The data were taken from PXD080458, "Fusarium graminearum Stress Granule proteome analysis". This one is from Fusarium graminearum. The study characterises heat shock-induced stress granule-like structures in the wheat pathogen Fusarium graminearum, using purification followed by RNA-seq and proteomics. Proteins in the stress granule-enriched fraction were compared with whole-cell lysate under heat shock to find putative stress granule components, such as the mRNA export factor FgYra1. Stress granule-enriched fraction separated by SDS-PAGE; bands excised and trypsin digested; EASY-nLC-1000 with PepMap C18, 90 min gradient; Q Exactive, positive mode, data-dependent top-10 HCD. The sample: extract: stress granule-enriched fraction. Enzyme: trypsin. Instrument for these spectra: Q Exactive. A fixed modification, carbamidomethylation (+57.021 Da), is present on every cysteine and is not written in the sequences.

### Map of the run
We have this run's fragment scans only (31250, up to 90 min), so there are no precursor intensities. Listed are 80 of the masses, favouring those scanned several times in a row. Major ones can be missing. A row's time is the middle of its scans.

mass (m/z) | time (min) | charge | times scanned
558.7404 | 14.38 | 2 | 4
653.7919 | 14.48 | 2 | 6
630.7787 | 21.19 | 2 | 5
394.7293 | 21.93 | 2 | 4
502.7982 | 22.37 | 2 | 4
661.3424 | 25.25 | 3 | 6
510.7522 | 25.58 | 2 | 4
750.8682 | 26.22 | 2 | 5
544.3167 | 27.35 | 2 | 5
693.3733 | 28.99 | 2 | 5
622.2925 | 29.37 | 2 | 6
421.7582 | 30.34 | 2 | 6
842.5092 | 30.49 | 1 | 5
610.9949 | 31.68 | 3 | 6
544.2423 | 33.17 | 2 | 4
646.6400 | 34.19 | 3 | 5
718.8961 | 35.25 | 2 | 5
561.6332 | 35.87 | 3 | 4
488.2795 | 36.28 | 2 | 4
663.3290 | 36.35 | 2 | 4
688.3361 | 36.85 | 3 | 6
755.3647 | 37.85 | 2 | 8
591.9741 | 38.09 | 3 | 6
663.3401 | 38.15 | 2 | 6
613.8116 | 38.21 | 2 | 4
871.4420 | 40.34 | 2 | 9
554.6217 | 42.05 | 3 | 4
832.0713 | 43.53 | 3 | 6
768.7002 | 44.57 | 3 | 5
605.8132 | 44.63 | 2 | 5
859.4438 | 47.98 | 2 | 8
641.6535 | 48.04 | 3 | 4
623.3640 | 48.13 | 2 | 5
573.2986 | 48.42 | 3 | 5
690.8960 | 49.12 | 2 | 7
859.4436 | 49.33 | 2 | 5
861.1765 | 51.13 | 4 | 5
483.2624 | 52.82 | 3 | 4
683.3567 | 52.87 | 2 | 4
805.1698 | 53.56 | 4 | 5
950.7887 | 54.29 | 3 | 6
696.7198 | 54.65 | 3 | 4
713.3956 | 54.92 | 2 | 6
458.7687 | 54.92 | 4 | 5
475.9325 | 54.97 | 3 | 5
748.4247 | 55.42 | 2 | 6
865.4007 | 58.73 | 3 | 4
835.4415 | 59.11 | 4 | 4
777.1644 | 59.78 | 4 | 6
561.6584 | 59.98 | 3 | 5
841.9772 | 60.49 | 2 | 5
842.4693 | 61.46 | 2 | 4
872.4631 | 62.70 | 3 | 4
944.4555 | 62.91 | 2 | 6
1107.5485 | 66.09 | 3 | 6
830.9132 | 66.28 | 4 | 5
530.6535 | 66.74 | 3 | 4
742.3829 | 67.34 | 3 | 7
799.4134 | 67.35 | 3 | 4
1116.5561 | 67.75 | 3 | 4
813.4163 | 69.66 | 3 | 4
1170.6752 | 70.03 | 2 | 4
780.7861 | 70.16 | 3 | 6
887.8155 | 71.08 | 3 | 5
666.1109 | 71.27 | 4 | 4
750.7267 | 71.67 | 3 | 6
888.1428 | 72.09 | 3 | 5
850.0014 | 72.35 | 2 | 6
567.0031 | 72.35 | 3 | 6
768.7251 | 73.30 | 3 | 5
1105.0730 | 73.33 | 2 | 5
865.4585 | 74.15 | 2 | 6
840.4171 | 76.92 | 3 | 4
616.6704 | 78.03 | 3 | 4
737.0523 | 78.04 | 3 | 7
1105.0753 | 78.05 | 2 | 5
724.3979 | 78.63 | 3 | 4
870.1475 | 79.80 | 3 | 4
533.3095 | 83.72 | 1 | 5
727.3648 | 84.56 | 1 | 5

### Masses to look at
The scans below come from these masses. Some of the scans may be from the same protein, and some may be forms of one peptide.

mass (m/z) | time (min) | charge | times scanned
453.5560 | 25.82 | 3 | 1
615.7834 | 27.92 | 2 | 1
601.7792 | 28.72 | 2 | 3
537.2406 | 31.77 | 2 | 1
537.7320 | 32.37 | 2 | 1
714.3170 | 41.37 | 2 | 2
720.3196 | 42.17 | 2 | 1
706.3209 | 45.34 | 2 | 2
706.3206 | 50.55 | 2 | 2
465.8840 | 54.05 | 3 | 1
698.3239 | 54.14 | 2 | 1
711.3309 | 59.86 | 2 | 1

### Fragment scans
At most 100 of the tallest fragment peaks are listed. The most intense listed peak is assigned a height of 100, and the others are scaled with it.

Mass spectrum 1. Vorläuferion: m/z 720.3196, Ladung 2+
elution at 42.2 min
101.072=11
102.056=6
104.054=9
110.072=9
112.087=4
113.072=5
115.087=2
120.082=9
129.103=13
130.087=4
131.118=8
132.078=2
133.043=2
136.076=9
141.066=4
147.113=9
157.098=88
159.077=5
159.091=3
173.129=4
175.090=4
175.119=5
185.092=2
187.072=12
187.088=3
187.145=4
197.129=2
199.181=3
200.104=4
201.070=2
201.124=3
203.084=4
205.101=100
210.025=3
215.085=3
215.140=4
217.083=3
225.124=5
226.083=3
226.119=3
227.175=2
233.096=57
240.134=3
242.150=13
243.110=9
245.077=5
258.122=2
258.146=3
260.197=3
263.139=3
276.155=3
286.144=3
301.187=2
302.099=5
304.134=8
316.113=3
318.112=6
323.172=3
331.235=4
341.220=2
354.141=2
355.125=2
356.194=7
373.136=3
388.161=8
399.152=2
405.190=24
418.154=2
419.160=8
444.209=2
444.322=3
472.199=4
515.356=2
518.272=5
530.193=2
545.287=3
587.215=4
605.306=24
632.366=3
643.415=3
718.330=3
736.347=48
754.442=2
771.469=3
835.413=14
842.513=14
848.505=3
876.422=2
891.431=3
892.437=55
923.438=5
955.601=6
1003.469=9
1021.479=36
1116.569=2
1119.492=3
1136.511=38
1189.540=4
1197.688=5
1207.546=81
Putative peptide: TMADEGVMS(+27.99)LW(+15.99)R - very likely
Fragment matches: 102.056 Imm-E, 104.054 Imm-M, 112.087 Imm-R-NH3, 129.103 internal-GV-CO, 157.098 internal-GV, 159.077 internal-AD-CO, 159.091 Imm-W, 175.090 internal-MA-CO, 175.119 y1, 187.072 internal-AD, 203.084 internal-MA, 205.101 a2, 215.085 b2-H2O, 217.083 internal-DE-CO, 233.096 b2, 245.077 internal-DE, 302.099 internal-DEG, 304.134 b3, 316.113 internal-ADE, 318.112 internal-MAD, 373.136 internal-ADEG, 419.160 b4, 530.193 b5-H2O, 587.215 b6-H2O, 605.306 y4, 718.330 y5-H2O, 736.347 y5, 835.413 y6, 892.437 y7, 1003.469 y8-H2O, 1021.479 y8, 1136.511 y9, 1189.540 y10-H2O, 1207.546 y10

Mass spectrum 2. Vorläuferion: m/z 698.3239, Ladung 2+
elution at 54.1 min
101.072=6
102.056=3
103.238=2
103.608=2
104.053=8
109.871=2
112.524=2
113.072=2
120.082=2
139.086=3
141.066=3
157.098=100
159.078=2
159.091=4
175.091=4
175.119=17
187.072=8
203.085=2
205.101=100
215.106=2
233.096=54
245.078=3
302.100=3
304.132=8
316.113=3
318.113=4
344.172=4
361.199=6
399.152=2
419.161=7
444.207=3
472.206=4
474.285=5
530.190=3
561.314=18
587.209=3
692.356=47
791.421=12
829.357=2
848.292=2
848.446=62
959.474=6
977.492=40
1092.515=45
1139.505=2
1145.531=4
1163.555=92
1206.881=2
Relative to scan 1, this peptide measures about 43.99 Da lighter. Shared peaks include scan 1's b2, b3, b4 and y1. Shifted by that mass: scan 1's y4 to 561.314, y5 to 692.356, y6 to 791.421, y7 to 848.446, y8 to 977.492.
Putative peptide: TMADEGVMSLWR - near certain
Fragment matches: 102.056 Imm-E, 104.053 Imm-M, 157.098 internal-GV, 159.078 internal-AD-CO, 159.091 Imm-W, 175.091 internal-MA-CO, 175.119 y1, 187.072 internal-AD, 203.085 internal-MA, 205.101 a2, 233.096 b2, 245.078 internal-DE, 302.100 internal-DEG, 304.132 b3, 316.113 internal-ADE, 318.113 internal-MAD, 344.172 y2-NH3, 361.199 y2, 419.161 b4, 474.285 y3, 530.190 b5-H2O, 561.314 y4, 587.209 b6-H2O, 692.356 y5, 791.421 y6, 848.446 y7, 959.474 y8-H2O, 977.492 y8, 1092.515 y9, 1163.555 y10

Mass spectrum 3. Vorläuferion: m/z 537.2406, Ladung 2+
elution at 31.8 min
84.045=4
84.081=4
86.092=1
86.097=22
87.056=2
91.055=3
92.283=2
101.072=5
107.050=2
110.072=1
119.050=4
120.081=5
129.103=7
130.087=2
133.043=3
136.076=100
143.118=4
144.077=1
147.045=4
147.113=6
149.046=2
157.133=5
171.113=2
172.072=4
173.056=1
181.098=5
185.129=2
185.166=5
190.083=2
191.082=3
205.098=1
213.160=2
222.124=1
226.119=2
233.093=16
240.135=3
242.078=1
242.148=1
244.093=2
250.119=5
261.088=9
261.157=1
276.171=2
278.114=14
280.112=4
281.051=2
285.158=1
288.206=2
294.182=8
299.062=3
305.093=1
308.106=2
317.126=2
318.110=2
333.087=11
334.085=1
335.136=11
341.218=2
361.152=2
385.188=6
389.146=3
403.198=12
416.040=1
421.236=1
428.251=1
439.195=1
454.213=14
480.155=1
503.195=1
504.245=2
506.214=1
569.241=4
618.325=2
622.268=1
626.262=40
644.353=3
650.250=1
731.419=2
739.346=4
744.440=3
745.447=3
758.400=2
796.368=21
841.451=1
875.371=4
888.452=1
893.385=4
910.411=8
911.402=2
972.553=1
Putative peptide: YNGIGDCFK - near certain
Fragment matches: 84.081 Imm-K-NH3, 86.097 Imm-L/I, 87.056 Imm-N, 120.081 Imm-F, 129.103 y1-H2O, 130.087 y1-NH3, 133.043 Imm-C(cam), 136.076 Imm-Y, 143.118 internal-GI-CO, 144.077 internal-NG-CO, 147.113 y1, 171.113 internal-GI, 172.072 internal-NG, 173.056 internal-GD, 250.119 a2, 261.088 b2-NH3, 276.171 y2-H2O, 278.114 b2, 280.112 internal-CF-CO, 285.158 internal-NGI, 294.182 y2, 308.106 internal-CF, 317.126 b3-H2O, 318.110 b3-NH3, 333.087 internal-GDC, 335.136 b3, 454.213 y3, 480.155 internal-GDCF, 569.241 y4, 626.262 y5, 739.346 y6, 796.368 y7, 893.385 y8-NH3, 910.411 y8

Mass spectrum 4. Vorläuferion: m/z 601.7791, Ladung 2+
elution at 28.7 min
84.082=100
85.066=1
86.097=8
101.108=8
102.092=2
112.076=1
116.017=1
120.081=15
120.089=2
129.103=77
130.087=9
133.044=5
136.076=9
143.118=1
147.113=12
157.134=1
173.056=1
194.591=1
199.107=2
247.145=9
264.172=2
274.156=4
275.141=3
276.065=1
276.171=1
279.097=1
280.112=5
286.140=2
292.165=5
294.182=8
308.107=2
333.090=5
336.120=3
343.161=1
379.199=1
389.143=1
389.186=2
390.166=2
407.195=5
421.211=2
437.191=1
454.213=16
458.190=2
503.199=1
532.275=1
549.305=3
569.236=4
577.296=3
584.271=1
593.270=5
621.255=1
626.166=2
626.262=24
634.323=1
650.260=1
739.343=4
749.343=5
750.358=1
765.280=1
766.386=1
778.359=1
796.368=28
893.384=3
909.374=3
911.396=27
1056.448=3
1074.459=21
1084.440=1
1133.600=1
Relative to scan 3, the neutral mass is about 129.08 Da heavier. Recurring here: that scan's y1, y2, y3, y4, y5, y6 and y7. Shifted by that mass: scan 3's b2 to 407.195 (b3 here).
Putative peptide: KYN(+0.98)GIGDCFK - near certain
Fragment matches: 84.082 Imm-K-NH3, 86.097 Imm-L/I, 101.108 a1, 120.081 Imm-F, 129.103 y1-H2O, 130.087 y1-NH3, 133.044 Imm-C(cam), 136.076 Imm-Y, 147.113 y1, 173.056 internal-N(+0.98)G, 264.172 a2, 274.156 b2-H2O, 275.141 b2-NH3, 276.065 internal-DC, 276.171 y2-H2O, 279.097 internal-YN(+0.98), 280.112 internal-CF-CO, 286.140 internal-N(+0.98)GI, 292.165 b2, 294.182 y2, 308.107 internal-CF, 333.090 internal-GDC, 336.120 internal-YN(+0.98)G, 343.161 internal-N(+0.98)GIG, 379.199 a3, 389.186 b3-H2O, 390.166 b3-NH3, 407.195 b3, 437.191 y3-NH3, 454.213 y3, 549.305 a5, 569.236 y4, 577.296 b5, 593.270 precursor-NH3++, 626.262 y5, 634.323 b6, 739.343 y6, 749.343 b7, 778.359 y7-H2O, 796.368 y7, 893.384 y8-H2O, 909.374 b8, 911.396 y8, 1056.448 b9, 1074.459 y9

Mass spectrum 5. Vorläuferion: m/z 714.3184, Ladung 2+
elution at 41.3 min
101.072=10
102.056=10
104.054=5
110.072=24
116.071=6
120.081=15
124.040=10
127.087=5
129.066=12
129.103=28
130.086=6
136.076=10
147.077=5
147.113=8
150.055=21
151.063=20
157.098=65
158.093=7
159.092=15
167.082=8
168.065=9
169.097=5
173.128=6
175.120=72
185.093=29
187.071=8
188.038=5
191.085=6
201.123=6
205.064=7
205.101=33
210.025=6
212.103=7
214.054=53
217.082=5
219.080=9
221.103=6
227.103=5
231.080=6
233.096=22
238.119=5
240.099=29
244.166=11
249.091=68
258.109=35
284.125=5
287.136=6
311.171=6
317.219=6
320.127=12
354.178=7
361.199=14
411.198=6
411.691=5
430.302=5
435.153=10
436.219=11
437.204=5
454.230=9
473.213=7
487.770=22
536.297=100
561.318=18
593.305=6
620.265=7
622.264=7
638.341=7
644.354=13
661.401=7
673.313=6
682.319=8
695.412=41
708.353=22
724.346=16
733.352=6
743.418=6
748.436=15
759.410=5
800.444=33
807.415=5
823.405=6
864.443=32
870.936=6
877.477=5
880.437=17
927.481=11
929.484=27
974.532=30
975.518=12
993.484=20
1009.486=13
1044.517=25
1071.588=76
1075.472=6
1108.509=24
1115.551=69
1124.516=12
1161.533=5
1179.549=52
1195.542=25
Relative to scan 2, the neutral mass is about 31.99 Da heavier. The peaks in common include scan 2's y1, y2 and y4.
Putative peptide: TM(+15.99)ADEGVM(+15.99)SLWR - near certain
Fragment matches: 102.056 Imm-E, 104.054 Imm-M, 158.093 y1-NH3, 159.092 Imm-W, 175.120 y1, 185.093 b2-CH4SO, 231.080 b2-H2O, 249.091 b2, 320.127 b3, 361.199 y2, 435.153 b4, 561.318 y4, 644.354 y5-CH4SO, 682.319 precursor-CH4SO++, 708.353 y5, 743.418 y6-CH4SO, 800.444 y7-CH4SO, 807.415 y6, 864.443 y7, 929.484 y8-CH4SO, 993.484 y8, 1044.517 y9-CH4SO, 1108.509 y9, 1115.551 y10-CH4SO, 1161.533 y10-H2O, 1179.549 y10

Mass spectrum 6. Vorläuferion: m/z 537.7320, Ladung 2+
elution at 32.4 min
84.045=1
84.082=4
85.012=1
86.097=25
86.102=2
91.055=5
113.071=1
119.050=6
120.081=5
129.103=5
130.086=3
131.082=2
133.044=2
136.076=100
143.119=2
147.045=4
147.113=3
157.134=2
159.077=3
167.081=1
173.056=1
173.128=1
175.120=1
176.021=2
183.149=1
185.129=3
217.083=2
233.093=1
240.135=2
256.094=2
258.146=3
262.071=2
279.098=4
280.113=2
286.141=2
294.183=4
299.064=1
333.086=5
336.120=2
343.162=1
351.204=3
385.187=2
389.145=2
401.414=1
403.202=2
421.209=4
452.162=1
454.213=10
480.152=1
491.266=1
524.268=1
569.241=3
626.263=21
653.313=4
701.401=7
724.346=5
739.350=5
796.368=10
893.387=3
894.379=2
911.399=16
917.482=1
Compared with scan 3, this peptide measures about 0.98 Da heavier. The peaks in common include scan 3's y1, y2, y3, y4, y5, y6 and y7. Moved by the same mass: scan 3's b2 to 279.098, b3 to 336.120, y8 to 911.399.
Putative peptide: YN(+0.98)GIGDCFK - near certain
Fragment matches: 84.082 Imm-K-NH3, 86.097 Imm-L/I, 120.081 Imm-F, 129.103 y1-H2O, 130.086 y1-NH3, 133.044 Imm-C(cam), 136.076 Imm-Y, 147.113 y1, 173.056 internal-N(+0.98)G, 262.071 b2-NH3, 279.098 b2, 286.141 internal-N(+0.98)GI, 294.183 y2, 333.086 internal-GDC, 336.120 b3, 343.162 internal-N(+0.98)GIG, 454.213 y3, 480.152 internal-GDCF, 569.241 y4, 626.263 y5, 739.350 y6, 796.368 y7, 893.387 y8-H2O, 911.399 y8

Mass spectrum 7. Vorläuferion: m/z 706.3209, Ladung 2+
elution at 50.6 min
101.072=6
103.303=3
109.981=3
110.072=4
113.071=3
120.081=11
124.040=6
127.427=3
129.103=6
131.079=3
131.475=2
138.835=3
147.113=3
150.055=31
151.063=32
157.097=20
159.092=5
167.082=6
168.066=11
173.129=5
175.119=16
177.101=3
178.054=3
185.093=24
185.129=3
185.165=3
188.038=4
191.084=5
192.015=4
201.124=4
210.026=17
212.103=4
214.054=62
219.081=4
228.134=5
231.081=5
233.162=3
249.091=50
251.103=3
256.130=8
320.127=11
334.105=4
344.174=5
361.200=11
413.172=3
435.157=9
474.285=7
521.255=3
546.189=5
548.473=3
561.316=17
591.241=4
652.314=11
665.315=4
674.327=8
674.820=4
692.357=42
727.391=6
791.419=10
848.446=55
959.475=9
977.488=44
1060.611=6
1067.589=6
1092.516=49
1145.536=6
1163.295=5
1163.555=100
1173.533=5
Against scan 5, this peptide measures about 15.99 Da lighter. Shared peaks include scan 5's b2, b3, b4, y1, y2 and y4. Moved by the same mass: that scan's y5 to 692.357, y6 to 791.419, y7 to 848.446, y8 to 977.488, y9 to 1092.516.
Putative peptide: TM(+15.99)ADEGVMSLWR - near certain
Fragment matches: 129.103 internal-GV-CO, 157.097 internal-GV, 159.092 Imm-W, 173.129 internal-SL-CO, 175.119 y1, 185.093 b2-CH4SO, 191.084 internal-M(+15.99)A-CO, 201.124 internal-SL, 219.081 internal-M(+15.99)A, 231.081 b2-H2O, 249.091 b2, 256.130 b3-CH4SO, 320.127 b3, 334.105 internal-M(+15.99)AD, 344.174 y2-NH3, 361.200 y2, 435.157 b4, 474.285 y3, 546.189 b5-H2O, 561.316 y4, 674.327 precursor-CH4SO++, 692.357 y5, 791.419 y6, 848.446 y7, 959.475 y8-H2O, 977.488 y8, 1092.516 y9, 1145.536 y10-H2O, 1163.555 y10, 1173.533 b11-CH4SO

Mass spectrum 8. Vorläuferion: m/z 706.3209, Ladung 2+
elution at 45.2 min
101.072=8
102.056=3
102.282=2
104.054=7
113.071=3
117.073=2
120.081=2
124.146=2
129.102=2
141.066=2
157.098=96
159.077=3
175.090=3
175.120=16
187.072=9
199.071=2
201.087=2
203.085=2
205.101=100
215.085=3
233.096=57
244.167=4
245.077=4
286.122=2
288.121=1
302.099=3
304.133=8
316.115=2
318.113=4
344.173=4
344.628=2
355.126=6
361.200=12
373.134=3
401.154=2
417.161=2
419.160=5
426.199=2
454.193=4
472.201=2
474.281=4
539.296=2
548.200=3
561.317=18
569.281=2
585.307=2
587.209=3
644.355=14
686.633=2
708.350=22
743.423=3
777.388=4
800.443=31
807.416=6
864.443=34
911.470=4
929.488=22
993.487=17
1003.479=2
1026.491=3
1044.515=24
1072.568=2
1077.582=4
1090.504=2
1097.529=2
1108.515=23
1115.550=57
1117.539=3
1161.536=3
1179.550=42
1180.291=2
Same precursor as scan 7, but 5 min earlier. A modification may sit on another residue here, which would move the fragments between the two sites. Shared peaks include that scan's y1, y2, y3 and y4.
Putative peptide: TMADEGVM(+15.99)SLWR - near certain
Fragment matches: 102.056 Imm-E, 104.054 Imm-M, 129.102 internal-GV-CO, 157.098 internal-GV, 159.077 internal-AD-CO, 175.090 internal-MA-CO, 175.120 y1, 187.072 internal-AD, 203.085 internal-MA, 205.101 a2, 215.085 b2-H2O, 233.096 b2, 245.077 internal-DE, 286.122 b3-H2O, 302.099 internal-DEG, 304.133 b3, 316.115 internal-ADE, 318.113 internal-MAD, 344.173 y2-NH3, 361.200 y2, 373.134 internal-ADEG, 401.154 b4-H2O, 419.160 b4, 474.281 y3, 548.200 b5, 561.317 y4, 587.209 b6-H2O, 644.355 y5-CH4SO, 708.350 y5, 743.423 y6-CH4SO, 800.443 y7-CH4SO, 807.416 y6, 864.443 y7, 929.488 y8-CH4SO, 993.487 y8, 1044.515 y9-CH4SO, 1090.504 y9-H2O, 1108.515 y9, 1115.550 y10-CH4SO, 1161.536 y10-H2O, 1179.550 y10

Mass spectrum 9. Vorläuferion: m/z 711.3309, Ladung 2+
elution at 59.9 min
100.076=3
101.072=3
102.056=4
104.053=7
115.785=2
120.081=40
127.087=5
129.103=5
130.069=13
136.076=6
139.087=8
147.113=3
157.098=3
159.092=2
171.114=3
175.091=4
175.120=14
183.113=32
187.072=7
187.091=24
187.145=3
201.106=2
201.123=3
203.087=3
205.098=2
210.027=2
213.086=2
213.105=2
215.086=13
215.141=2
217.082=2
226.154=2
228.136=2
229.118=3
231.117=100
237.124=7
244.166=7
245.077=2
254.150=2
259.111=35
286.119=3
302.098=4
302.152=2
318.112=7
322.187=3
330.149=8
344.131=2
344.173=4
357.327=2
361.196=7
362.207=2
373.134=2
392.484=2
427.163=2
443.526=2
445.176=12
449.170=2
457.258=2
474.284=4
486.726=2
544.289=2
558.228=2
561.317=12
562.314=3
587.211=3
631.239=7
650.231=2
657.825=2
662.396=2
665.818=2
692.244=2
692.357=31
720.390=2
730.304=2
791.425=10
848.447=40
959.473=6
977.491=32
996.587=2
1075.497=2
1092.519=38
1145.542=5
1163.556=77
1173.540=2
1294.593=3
Compared with scan 2, the neutral mass is about 26.01 Da heavier. Recurring here: that scan's y3, y4, y5, y6, y7, y8, y9 and y10. Moved by the same mass: scan 2's b2 to 259.111, b3 to 330.149, b4 to 445.176.
Putative peptide: (+26.02)-TMADEGVMSLWR - very likely
Fragment matches: 100.076 a1, 102.056 Imm-E, 104.053 Imm-M, 129.103 internal-GV-CO, 157.098 internal-GV, 159.092 Imm-W, 175.091 internal-MA-CO, 175.120 y1, 183.113 internal-SL-H2O, 187.072 internal-AD, 201.123 internal-SL, 203.087 internal-MA, 217.082 internal-DE-CO, 231.117 a2, 245.077 internal-DE, 259.111 b2, 302.098 internal-DEG, 302.152 a3, 318.112 internal-MAD, 330.149 b3, 344.173 y2-NH3, 361.196 y2, 373.134 internal-ADEG, 427.163 b4-H2O, 445.176 b4, 457.258 y3-NH3, 474.284 y3, 544.289 y4-NH3, 561.317 y4, 631.239 b6, 692.357 y5, 730.304 b7, 791.425 y6, 848.447 y7, 959.473 y8-H2O, 977.491 y8, 1075.497 y9-NH3, 1092.519 y9, 1145.542 y10-H2O, 1163.556 y10, 1294.593 y11

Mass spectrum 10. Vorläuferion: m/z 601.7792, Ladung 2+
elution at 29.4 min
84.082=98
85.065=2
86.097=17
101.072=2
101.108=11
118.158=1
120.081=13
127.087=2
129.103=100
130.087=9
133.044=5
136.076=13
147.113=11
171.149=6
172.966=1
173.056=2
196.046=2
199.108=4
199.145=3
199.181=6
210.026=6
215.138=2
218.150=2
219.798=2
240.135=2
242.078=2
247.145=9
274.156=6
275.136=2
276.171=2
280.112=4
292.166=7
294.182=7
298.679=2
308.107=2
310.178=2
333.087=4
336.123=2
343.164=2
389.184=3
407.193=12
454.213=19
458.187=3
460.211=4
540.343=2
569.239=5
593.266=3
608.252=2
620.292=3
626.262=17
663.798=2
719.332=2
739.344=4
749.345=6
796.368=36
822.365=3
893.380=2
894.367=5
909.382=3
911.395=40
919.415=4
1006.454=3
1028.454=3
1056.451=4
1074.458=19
Same precursor as scan 4. Recurring here: that scan's y2, y3, y4, y5, y6, y7, y8 and y9.
Putative peptide: KYN(+0.98)GIGDCFK - near certain
Fragment matches: 84.082 Imm-K-NH3, 86.097 Imm-L/I, 101.108 a1, 120.081 Imm-F, 129.103 y1-H2O, 130.087 y1-NH3, 133.044 Imm-C(cam), 136.076 Imm-Y, 147.113 y1, 173.056 internal-N(+0.98)G, 274.156 b2-H2O, 276.171 y2-H2O, 280.112 internal-CF-CO, 292.166 b2, 294.182 y2, 308.107 internal-CF, 333.087 internal-GDC, 343.164 internal-N(+0.98)GIG, 389.184 b3-H2O, 407.193 b3, 454.213 y3, 569.239 y4, 593.266 precursor-NH3++, 608.252 y5-H2O, 626.262 y5, 739.344 y6, 749.345 b7, 796.368 y7, 893.380 y8-H2O, 894.367 y8-NH3, 909.382 b8, 911.395 y8, 1028.454 a9, 1056.451 b9, 1074.458 y9

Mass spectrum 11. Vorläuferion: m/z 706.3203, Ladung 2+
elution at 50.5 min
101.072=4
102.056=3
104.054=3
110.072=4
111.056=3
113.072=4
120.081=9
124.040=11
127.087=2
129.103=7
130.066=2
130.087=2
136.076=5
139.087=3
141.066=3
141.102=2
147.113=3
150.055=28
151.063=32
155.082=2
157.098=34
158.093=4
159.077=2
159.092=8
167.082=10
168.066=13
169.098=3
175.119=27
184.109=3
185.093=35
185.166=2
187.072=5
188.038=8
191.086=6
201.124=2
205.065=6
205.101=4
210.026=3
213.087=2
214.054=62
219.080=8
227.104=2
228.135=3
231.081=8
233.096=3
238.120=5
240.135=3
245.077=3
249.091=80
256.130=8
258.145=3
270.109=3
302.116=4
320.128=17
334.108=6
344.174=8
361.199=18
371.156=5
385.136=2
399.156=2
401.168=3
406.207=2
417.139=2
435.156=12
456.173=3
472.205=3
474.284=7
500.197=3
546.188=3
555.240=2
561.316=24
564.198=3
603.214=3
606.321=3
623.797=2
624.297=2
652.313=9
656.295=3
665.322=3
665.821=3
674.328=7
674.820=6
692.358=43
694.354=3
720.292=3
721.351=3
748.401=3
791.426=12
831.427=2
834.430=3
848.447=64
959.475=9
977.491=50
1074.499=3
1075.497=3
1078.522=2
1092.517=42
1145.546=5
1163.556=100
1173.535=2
The same precursor as scan 7 and at about the same time. Recurring here: that scan's y3, y4, y5, y6, y7, y8, y9 and y10.
Putative peptide: TM(+15.99)ADEGVMSLWR - near certain
Fragment matches: 102.056 Imm-E, 104.054 Imm-M, 129.103 internal-GV-CO, 157.098 internal-GV, 158.093 y1-NH3, 159.077 internal-AD-CO, 159.092 Imm-W, 175.119 y1, 185.093 b2-CH4SO, 187.072 internal-AD, 191.086 internal-M(+15.99)A-CO, 201.124 internal-SL, 219.080 internal-M(+15.99)A, 231.081 b2-H2O, 245.077 internal-DE, 249.091 b2, 256.130 b3-CH4SO, 302.116 b3-H2O, 320.128 b3, 334.108 internal-M(+15.99)AD, 344.174 y2-NH3, 361.199 y2, 371.156 b4-CH4SO, 401.168 internal-DEGV, 435.156 b4, 474.284 y3, 500.197 b5-CH4SO, 546.188 b5-H2O, 561.316 y4, 564.198 b5, 603.214 b6-H2O, 656.295 b7-CH4SO, 674.328 precursor-CH4SO++, 692.358 y5, 720.292 b7, 791.426 y6, 831.427 y7-NH3, 848.447 y7, 959.475 y8-H2O, 977.491 y8, 1074.499 y9-H2O, 1075.497 y9-NH3, 1092.517 y9, 1145.546 y10-H2O, 1163.556 y10, 1173.535 b11-CH4SO

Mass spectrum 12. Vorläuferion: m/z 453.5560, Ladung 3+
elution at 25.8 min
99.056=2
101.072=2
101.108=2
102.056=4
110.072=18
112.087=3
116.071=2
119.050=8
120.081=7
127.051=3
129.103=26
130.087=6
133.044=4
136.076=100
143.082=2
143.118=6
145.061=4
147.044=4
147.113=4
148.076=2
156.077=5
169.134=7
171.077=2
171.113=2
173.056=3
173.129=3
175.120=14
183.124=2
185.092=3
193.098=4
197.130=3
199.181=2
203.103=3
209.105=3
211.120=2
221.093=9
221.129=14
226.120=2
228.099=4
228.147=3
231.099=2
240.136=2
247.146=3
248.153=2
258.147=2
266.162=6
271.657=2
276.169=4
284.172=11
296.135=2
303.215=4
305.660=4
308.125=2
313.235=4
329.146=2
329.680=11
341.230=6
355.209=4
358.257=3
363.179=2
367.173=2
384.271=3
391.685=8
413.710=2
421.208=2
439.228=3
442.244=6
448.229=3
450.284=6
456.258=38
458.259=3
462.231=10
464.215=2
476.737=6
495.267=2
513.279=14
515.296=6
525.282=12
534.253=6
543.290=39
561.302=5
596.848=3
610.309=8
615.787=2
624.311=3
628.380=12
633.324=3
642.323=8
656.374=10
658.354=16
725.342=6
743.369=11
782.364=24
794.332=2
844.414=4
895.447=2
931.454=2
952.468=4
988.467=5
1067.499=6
Relative to scan 10, this peptide measures about 156.10 Da heavier. Shifted by that mass: that scan's y1 to 303.215 (y2 here), y2 to 450.284 (y3 here), y3 to 610.309 (y4 here), y4 to 725.342 (y5 here), y5 to 782.364 (y6 here).
Putative peptide: KYN(+0.98)GIGDCFKR - near certain
Fragment matches: 101.108 a1, 112.087 Imm-R-NH3, 120.081 Imm-F, 133.044 Imm-C(cam), 136.076 Imm-Y, 175.120 y1, 303.215 y2, 305.660 y4++, 363.179 y5++, 391.685 y6++, 439.228 y7-H2O++, 448.229 y7++, 450.284 y3, 464.215 b4, 476.737 y8++, 534.253 y9++, 610.309 y4, 615.787 y10++, 725.342 y5, 782.364 y6, 895.447 y7, 952.468 y8, 1067.499 y9

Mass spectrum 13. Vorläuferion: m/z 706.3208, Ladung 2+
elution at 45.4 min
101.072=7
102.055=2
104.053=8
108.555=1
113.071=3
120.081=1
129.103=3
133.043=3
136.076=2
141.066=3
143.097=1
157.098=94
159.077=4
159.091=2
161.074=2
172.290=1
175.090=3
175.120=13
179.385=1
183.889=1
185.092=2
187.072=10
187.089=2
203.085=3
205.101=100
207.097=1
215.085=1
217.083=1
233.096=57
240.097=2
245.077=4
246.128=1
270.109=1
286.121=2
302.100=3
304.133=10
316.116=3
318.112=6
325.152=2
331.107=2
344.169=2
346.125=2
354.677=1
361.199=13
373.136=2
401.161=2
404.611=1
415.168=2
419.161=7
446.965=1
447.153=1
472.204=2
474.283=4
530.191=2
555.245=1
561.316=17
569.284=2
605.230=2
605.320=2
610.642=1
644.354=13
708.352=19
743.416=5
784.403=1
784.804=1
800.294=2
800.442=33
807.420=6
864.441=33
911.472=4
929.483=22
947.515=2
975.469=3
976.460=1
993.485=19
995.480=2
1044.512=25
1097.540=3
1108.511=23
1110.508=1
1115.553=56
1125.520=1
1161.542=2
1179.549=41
The same precursor as scan 7, but 5 min earlier. A modification may sit on another residue here, which would move the fragments between the two sites. Recurring here: that scan's y1, y2, y3 and y4.
Putative peptide: TMADEGVM(+15.99)SLWR - near certain
Fragment matches: 102.055 Imm-E, 104.053 Imm-M, 129.103 internal-GV-CO, 157.098 internal-GV, 159.077 internal-AD-CO, 159.091 Imm-W, 175.090 internal-MA-CO, 175.120 y1, 187.072 internal-AD, 203.085 internal-MA, 205.101 a2, 215.085 b2-H2O, 217.083 internal-DE-CO, 233.096 b2, 245.077 internal-DE, 286.121 b3-H2O, 302.100 internal-DEG, 304.133 b3, 316.116 internal-ADE, 318.112 internal-MAD, 344.169 y2-NH3, 361.199 y2, 373.136 internal-ADEG, 419.161 b4, 447.153 internal-MADE, 474.283 y3, 530.191 b5-H2O, 561.316 y4, 605.230 b6, 644.354 y5-CH4SO, 708.352 y5, 800.442 y7-CH4SO, 807.420 y6, 864.441 y7, 929.483 y8-CH4SO, 975.469 y8-H2O, 976.460 y8-NH3, 993.485 y8, 1044.512 y9-CH4SO, 1108.511 y9, 1115.553 y10-CH4SO, 1161.542 y10-H2O, 1179.549 y10

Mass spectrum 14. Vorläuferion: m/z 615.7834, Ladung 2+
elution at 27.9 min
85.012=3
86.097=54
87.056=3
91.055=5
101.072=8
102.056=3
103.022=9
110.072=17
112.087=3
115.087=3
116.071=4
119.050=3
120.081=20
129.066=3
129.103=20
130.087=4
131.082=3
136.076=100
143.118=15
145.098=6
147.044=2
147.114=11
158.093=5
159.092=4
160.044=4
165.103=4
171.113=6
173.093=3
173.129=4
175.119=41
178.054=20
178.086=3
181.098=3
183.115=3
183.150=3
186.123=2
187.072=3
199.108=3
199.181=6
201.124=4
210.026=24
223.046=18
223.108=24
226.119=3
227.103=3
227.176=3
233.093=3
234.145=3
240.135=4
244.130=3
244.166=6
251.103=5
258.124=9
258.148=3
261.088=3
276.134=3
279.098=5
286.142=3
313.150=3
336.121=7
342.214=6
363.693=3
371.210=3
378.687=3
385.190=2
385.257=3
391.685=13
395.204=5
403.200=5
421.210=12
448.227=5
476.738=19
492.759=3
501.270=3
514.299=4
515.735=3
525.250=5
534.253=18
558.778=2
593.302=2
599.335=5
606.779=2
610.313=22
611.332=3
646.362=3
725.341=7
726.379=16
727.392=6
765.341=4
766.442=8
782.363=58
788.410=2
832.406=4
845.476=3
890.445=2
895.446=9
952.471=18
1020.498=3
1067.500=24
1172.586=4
Compared with scan 12, this peptide measures about 128.09 Da lighter. Recurring here: scan 12's y6, y6++, y7, y7++, y8, y8++, y9 and y9++. Shifted by that mass: scan 12's b4 to 336.121 (b3 here).
Putative peptide: YN(+0.98)GIGDCFKR - near certain
Fragment matches: 86.097 Imm-L/I, 112.087 Imm-R-NH3, 120.081 Imm-F, 136.076 Imm-Y, 143.118 internal-GI-CO, 158.093 y1-NH3, 171.113 internal-GI, 175.119 y1, 251.103 a2, 261.088 b2-H2O, 279.098 b2, 286.142 internal-N(+0.98)GI, 336.121 b3, 391.685 y6++, 448.227 y7++, 476.738 y8++, 525.250 y9-H2O++, 534.253 y9++, 606.779 precursor-H2O++, 610.313 y4, 725.341 y5, 765.341 y6-NH3, 782.363 y6, 895.446 y7, 952.471 y8, 1067.500 y9

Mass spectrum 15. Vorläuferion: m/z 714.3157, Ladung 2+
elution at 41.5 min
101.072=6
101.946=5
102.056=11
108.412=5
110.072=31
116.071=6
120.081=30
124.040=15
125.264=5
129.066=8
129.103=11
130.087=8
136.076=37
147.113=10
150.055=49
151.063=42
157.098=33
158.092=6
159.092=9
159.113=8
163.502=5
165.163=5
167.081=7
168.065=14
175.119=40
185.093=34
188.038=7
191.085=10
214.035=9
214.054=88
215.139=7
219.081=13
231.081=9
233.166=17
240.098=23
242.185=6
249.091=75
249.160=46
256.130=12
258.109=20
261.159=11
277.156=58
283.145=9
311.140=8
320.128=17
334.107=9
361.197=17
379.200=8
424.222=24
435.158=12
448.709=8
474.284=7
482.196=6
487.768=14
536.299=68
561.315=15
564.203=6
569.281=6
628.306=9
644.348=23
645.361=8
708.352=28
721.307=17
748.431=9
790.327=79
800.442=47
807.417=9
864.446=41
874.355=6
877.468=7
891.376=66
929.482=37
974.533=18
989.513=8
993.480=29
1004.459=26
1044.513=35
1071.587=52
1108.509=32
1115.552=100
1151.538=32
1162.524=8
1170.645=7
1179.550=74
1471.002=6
Same precursor as scan 5 and at about the same time. The peaks in common include that scan's y2, y4, y5, y6, y7, y8, y9 and y10.
Putative peptide: TM(+15.99)ADEGVM(+15.99)SLWR - near certain
Fragment matches: 102.056 Imm-E, 158.092 y1-NH3, 159.092 Imm-W, 175.119 y1, 185.093 b2-CH4SO, 231.081 b2-H2O, 249.091 b2, 256.130 b3-CH4SO, 320.128 b3, 334.107 internal-M(+15.99)AD, 361.197 y2, 435.158 b4, 474.284 y3, 561.315 y4, 564.203 b5, 708.352 y5, 800.442 y7-CH4SO, 807.417 y6, 864.446 y7, 929.482 y8-CH4SO, 993.480 y8, 1044.513 y9-CH4SO, 1108.509 y9, 1115.552 y10-CH4SO, 1162.524 y10-NH3, 1179.550 y10

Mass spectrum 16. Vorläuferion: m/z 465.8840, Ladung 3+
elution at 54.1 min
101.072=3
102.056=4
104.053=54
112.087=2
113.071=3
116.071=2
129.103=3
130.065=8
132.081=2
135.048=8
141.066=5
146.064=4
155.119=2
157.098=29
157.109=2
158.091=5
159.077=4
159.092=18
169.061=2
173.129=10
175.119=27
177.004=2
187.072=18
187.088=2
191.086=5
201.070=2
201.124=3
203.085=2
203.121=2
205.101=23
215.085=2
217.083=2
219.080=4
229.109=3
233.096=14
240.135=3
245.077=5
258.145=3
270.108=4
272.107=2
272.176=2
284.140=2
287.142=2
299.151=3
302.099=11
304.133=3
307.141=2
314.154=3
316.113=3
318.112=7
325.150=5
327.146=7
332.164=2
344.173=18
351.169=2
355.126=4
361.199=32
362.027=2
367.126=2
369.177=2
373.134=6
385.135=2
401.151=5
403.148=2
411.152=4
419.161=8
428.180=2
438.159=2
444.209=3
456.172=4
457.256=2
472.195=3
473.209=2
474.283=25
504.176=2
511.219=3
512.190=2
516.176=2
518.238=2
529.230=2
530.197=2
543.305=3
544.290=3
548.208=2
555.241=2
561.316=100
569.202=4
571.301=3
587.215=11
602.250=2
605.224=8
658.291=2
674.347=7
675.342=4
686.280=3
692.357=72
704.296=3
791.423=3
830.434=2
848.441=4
Same neutral mass as scan 2, in a different charge state and at about the same time. Recurring here: scan 2's b4, y1, y2, y3, y4, y5, y6 and y7.
Putative peptide: TMADEGVMSLWR - near certain
Fragment matches: 102.056 Imm-E, 104.053 Imm-M, 112.087 Imm-R-NH3, 129.103 internal-GV-CO, 157.098 internal-GV, 157.109 y1-H2O, 158.091 y1-NH3, 159.077 internal-AD-CO, 159.092 Imm-W, 173.129 internal-SL-CO, 175.119 y1, 187.072 internal-AD, 191.086 internal-MS-CO, 201.070 internal-MS-H2O, 201.124 internal-SL, 203.085 internal-MA, 205.101 a2, 215.085 b2-H2O, 217.083 internal-DE-CO, 219.080 internal-MS, 233.096 b2, 245.077 internal-DE, 302.099 internal-DEG, 304.133 b3, 314.154 internal-MSL-H2O, 316.113 internal-ADE, 318.112 internal-MAD, 332.164 internal-MSL, 344.173 y2-NH3, 361.199 y2, 373.134 internal-ADEG, 401.151 b4-H2O, 419.161 b4, 457.256 y3-NH3, 474.283 y3, 530.197 b5-H2O, 543.305 y4-H2O, 544.290 y4-NH3, 548.208 b5, 561.316 y4, 587.215 b6-H2O, 605.224 b6, 674.347 y5-H2O, 686.280 b7-H2O, 692.357 y5, 704.296 b7, 791.423 y6, 830.434 y7-H2O, 848.441 y7

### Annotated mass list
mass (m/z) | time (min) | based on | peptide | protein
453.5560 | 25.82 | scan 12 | KYN(+0.98)GIGDCFKR | ADP/ATP translocase (A0A2H3FKN8)
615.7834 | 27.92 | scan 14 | YN(+0.98)GIGDCFKR | ADP/ATP translocase (A0A2H3FKN8)
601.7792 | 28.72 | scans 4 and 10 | KYN(+0.98)GIGDCFK | ADP/ATP translocase (A0A2H3FKN8)
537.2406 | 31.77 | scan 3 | YNGIGDCFK | ADP/ATP translocase (A0A2H3FKN8)
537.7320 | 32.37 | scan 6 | YN(+0.98)GIGDCFK | ADP/ATP translocase (A0A2H3FKN8)
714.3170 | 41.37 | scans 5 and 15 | TM(+15.99)ADEGVM(+15.99)SLWR | ADP/ATP translocase (A0A2H3FKN8)
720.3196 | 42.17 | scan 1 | TMADEGVMS(+27.99)LW(+15.99)R | ADP/ATP translocase (A0A2H3FKN8)
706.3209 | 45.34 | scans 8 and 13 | TMADEGVM(+15.99)SLWR | ADP/ATP translocase (A0A2H3FKN8)
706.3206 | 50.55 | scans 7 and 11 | TM(+15.99)ADEGVMSLWR | ADP/ATP translocase (A0A2H3FKN8)
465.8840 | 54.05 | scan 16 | TMADEGVMSLWR | ADP/ATP translocase (A0A2H3FKN8)
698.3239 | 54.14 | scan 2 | TMADEGVMSLWR | ADP/ATP translocase (A0A2H3FKN8)
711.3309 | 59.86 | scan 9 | (+26.02)-TMADEGVMSLWR | ADP/ATP translocase (A0A2H3FKN8)

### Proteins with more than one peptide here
- Scans 1, 2, 3, 4, 5, 6, 7, 8, 9, 10, 11, 12, 13, 14, 15 and 16: 5 peptides of ADP/ATP translocase (FUG_LOCUS355984, A0A2H3FKN8, Gibberella zeae). These scans cover residues 58-80 of its 311 residues.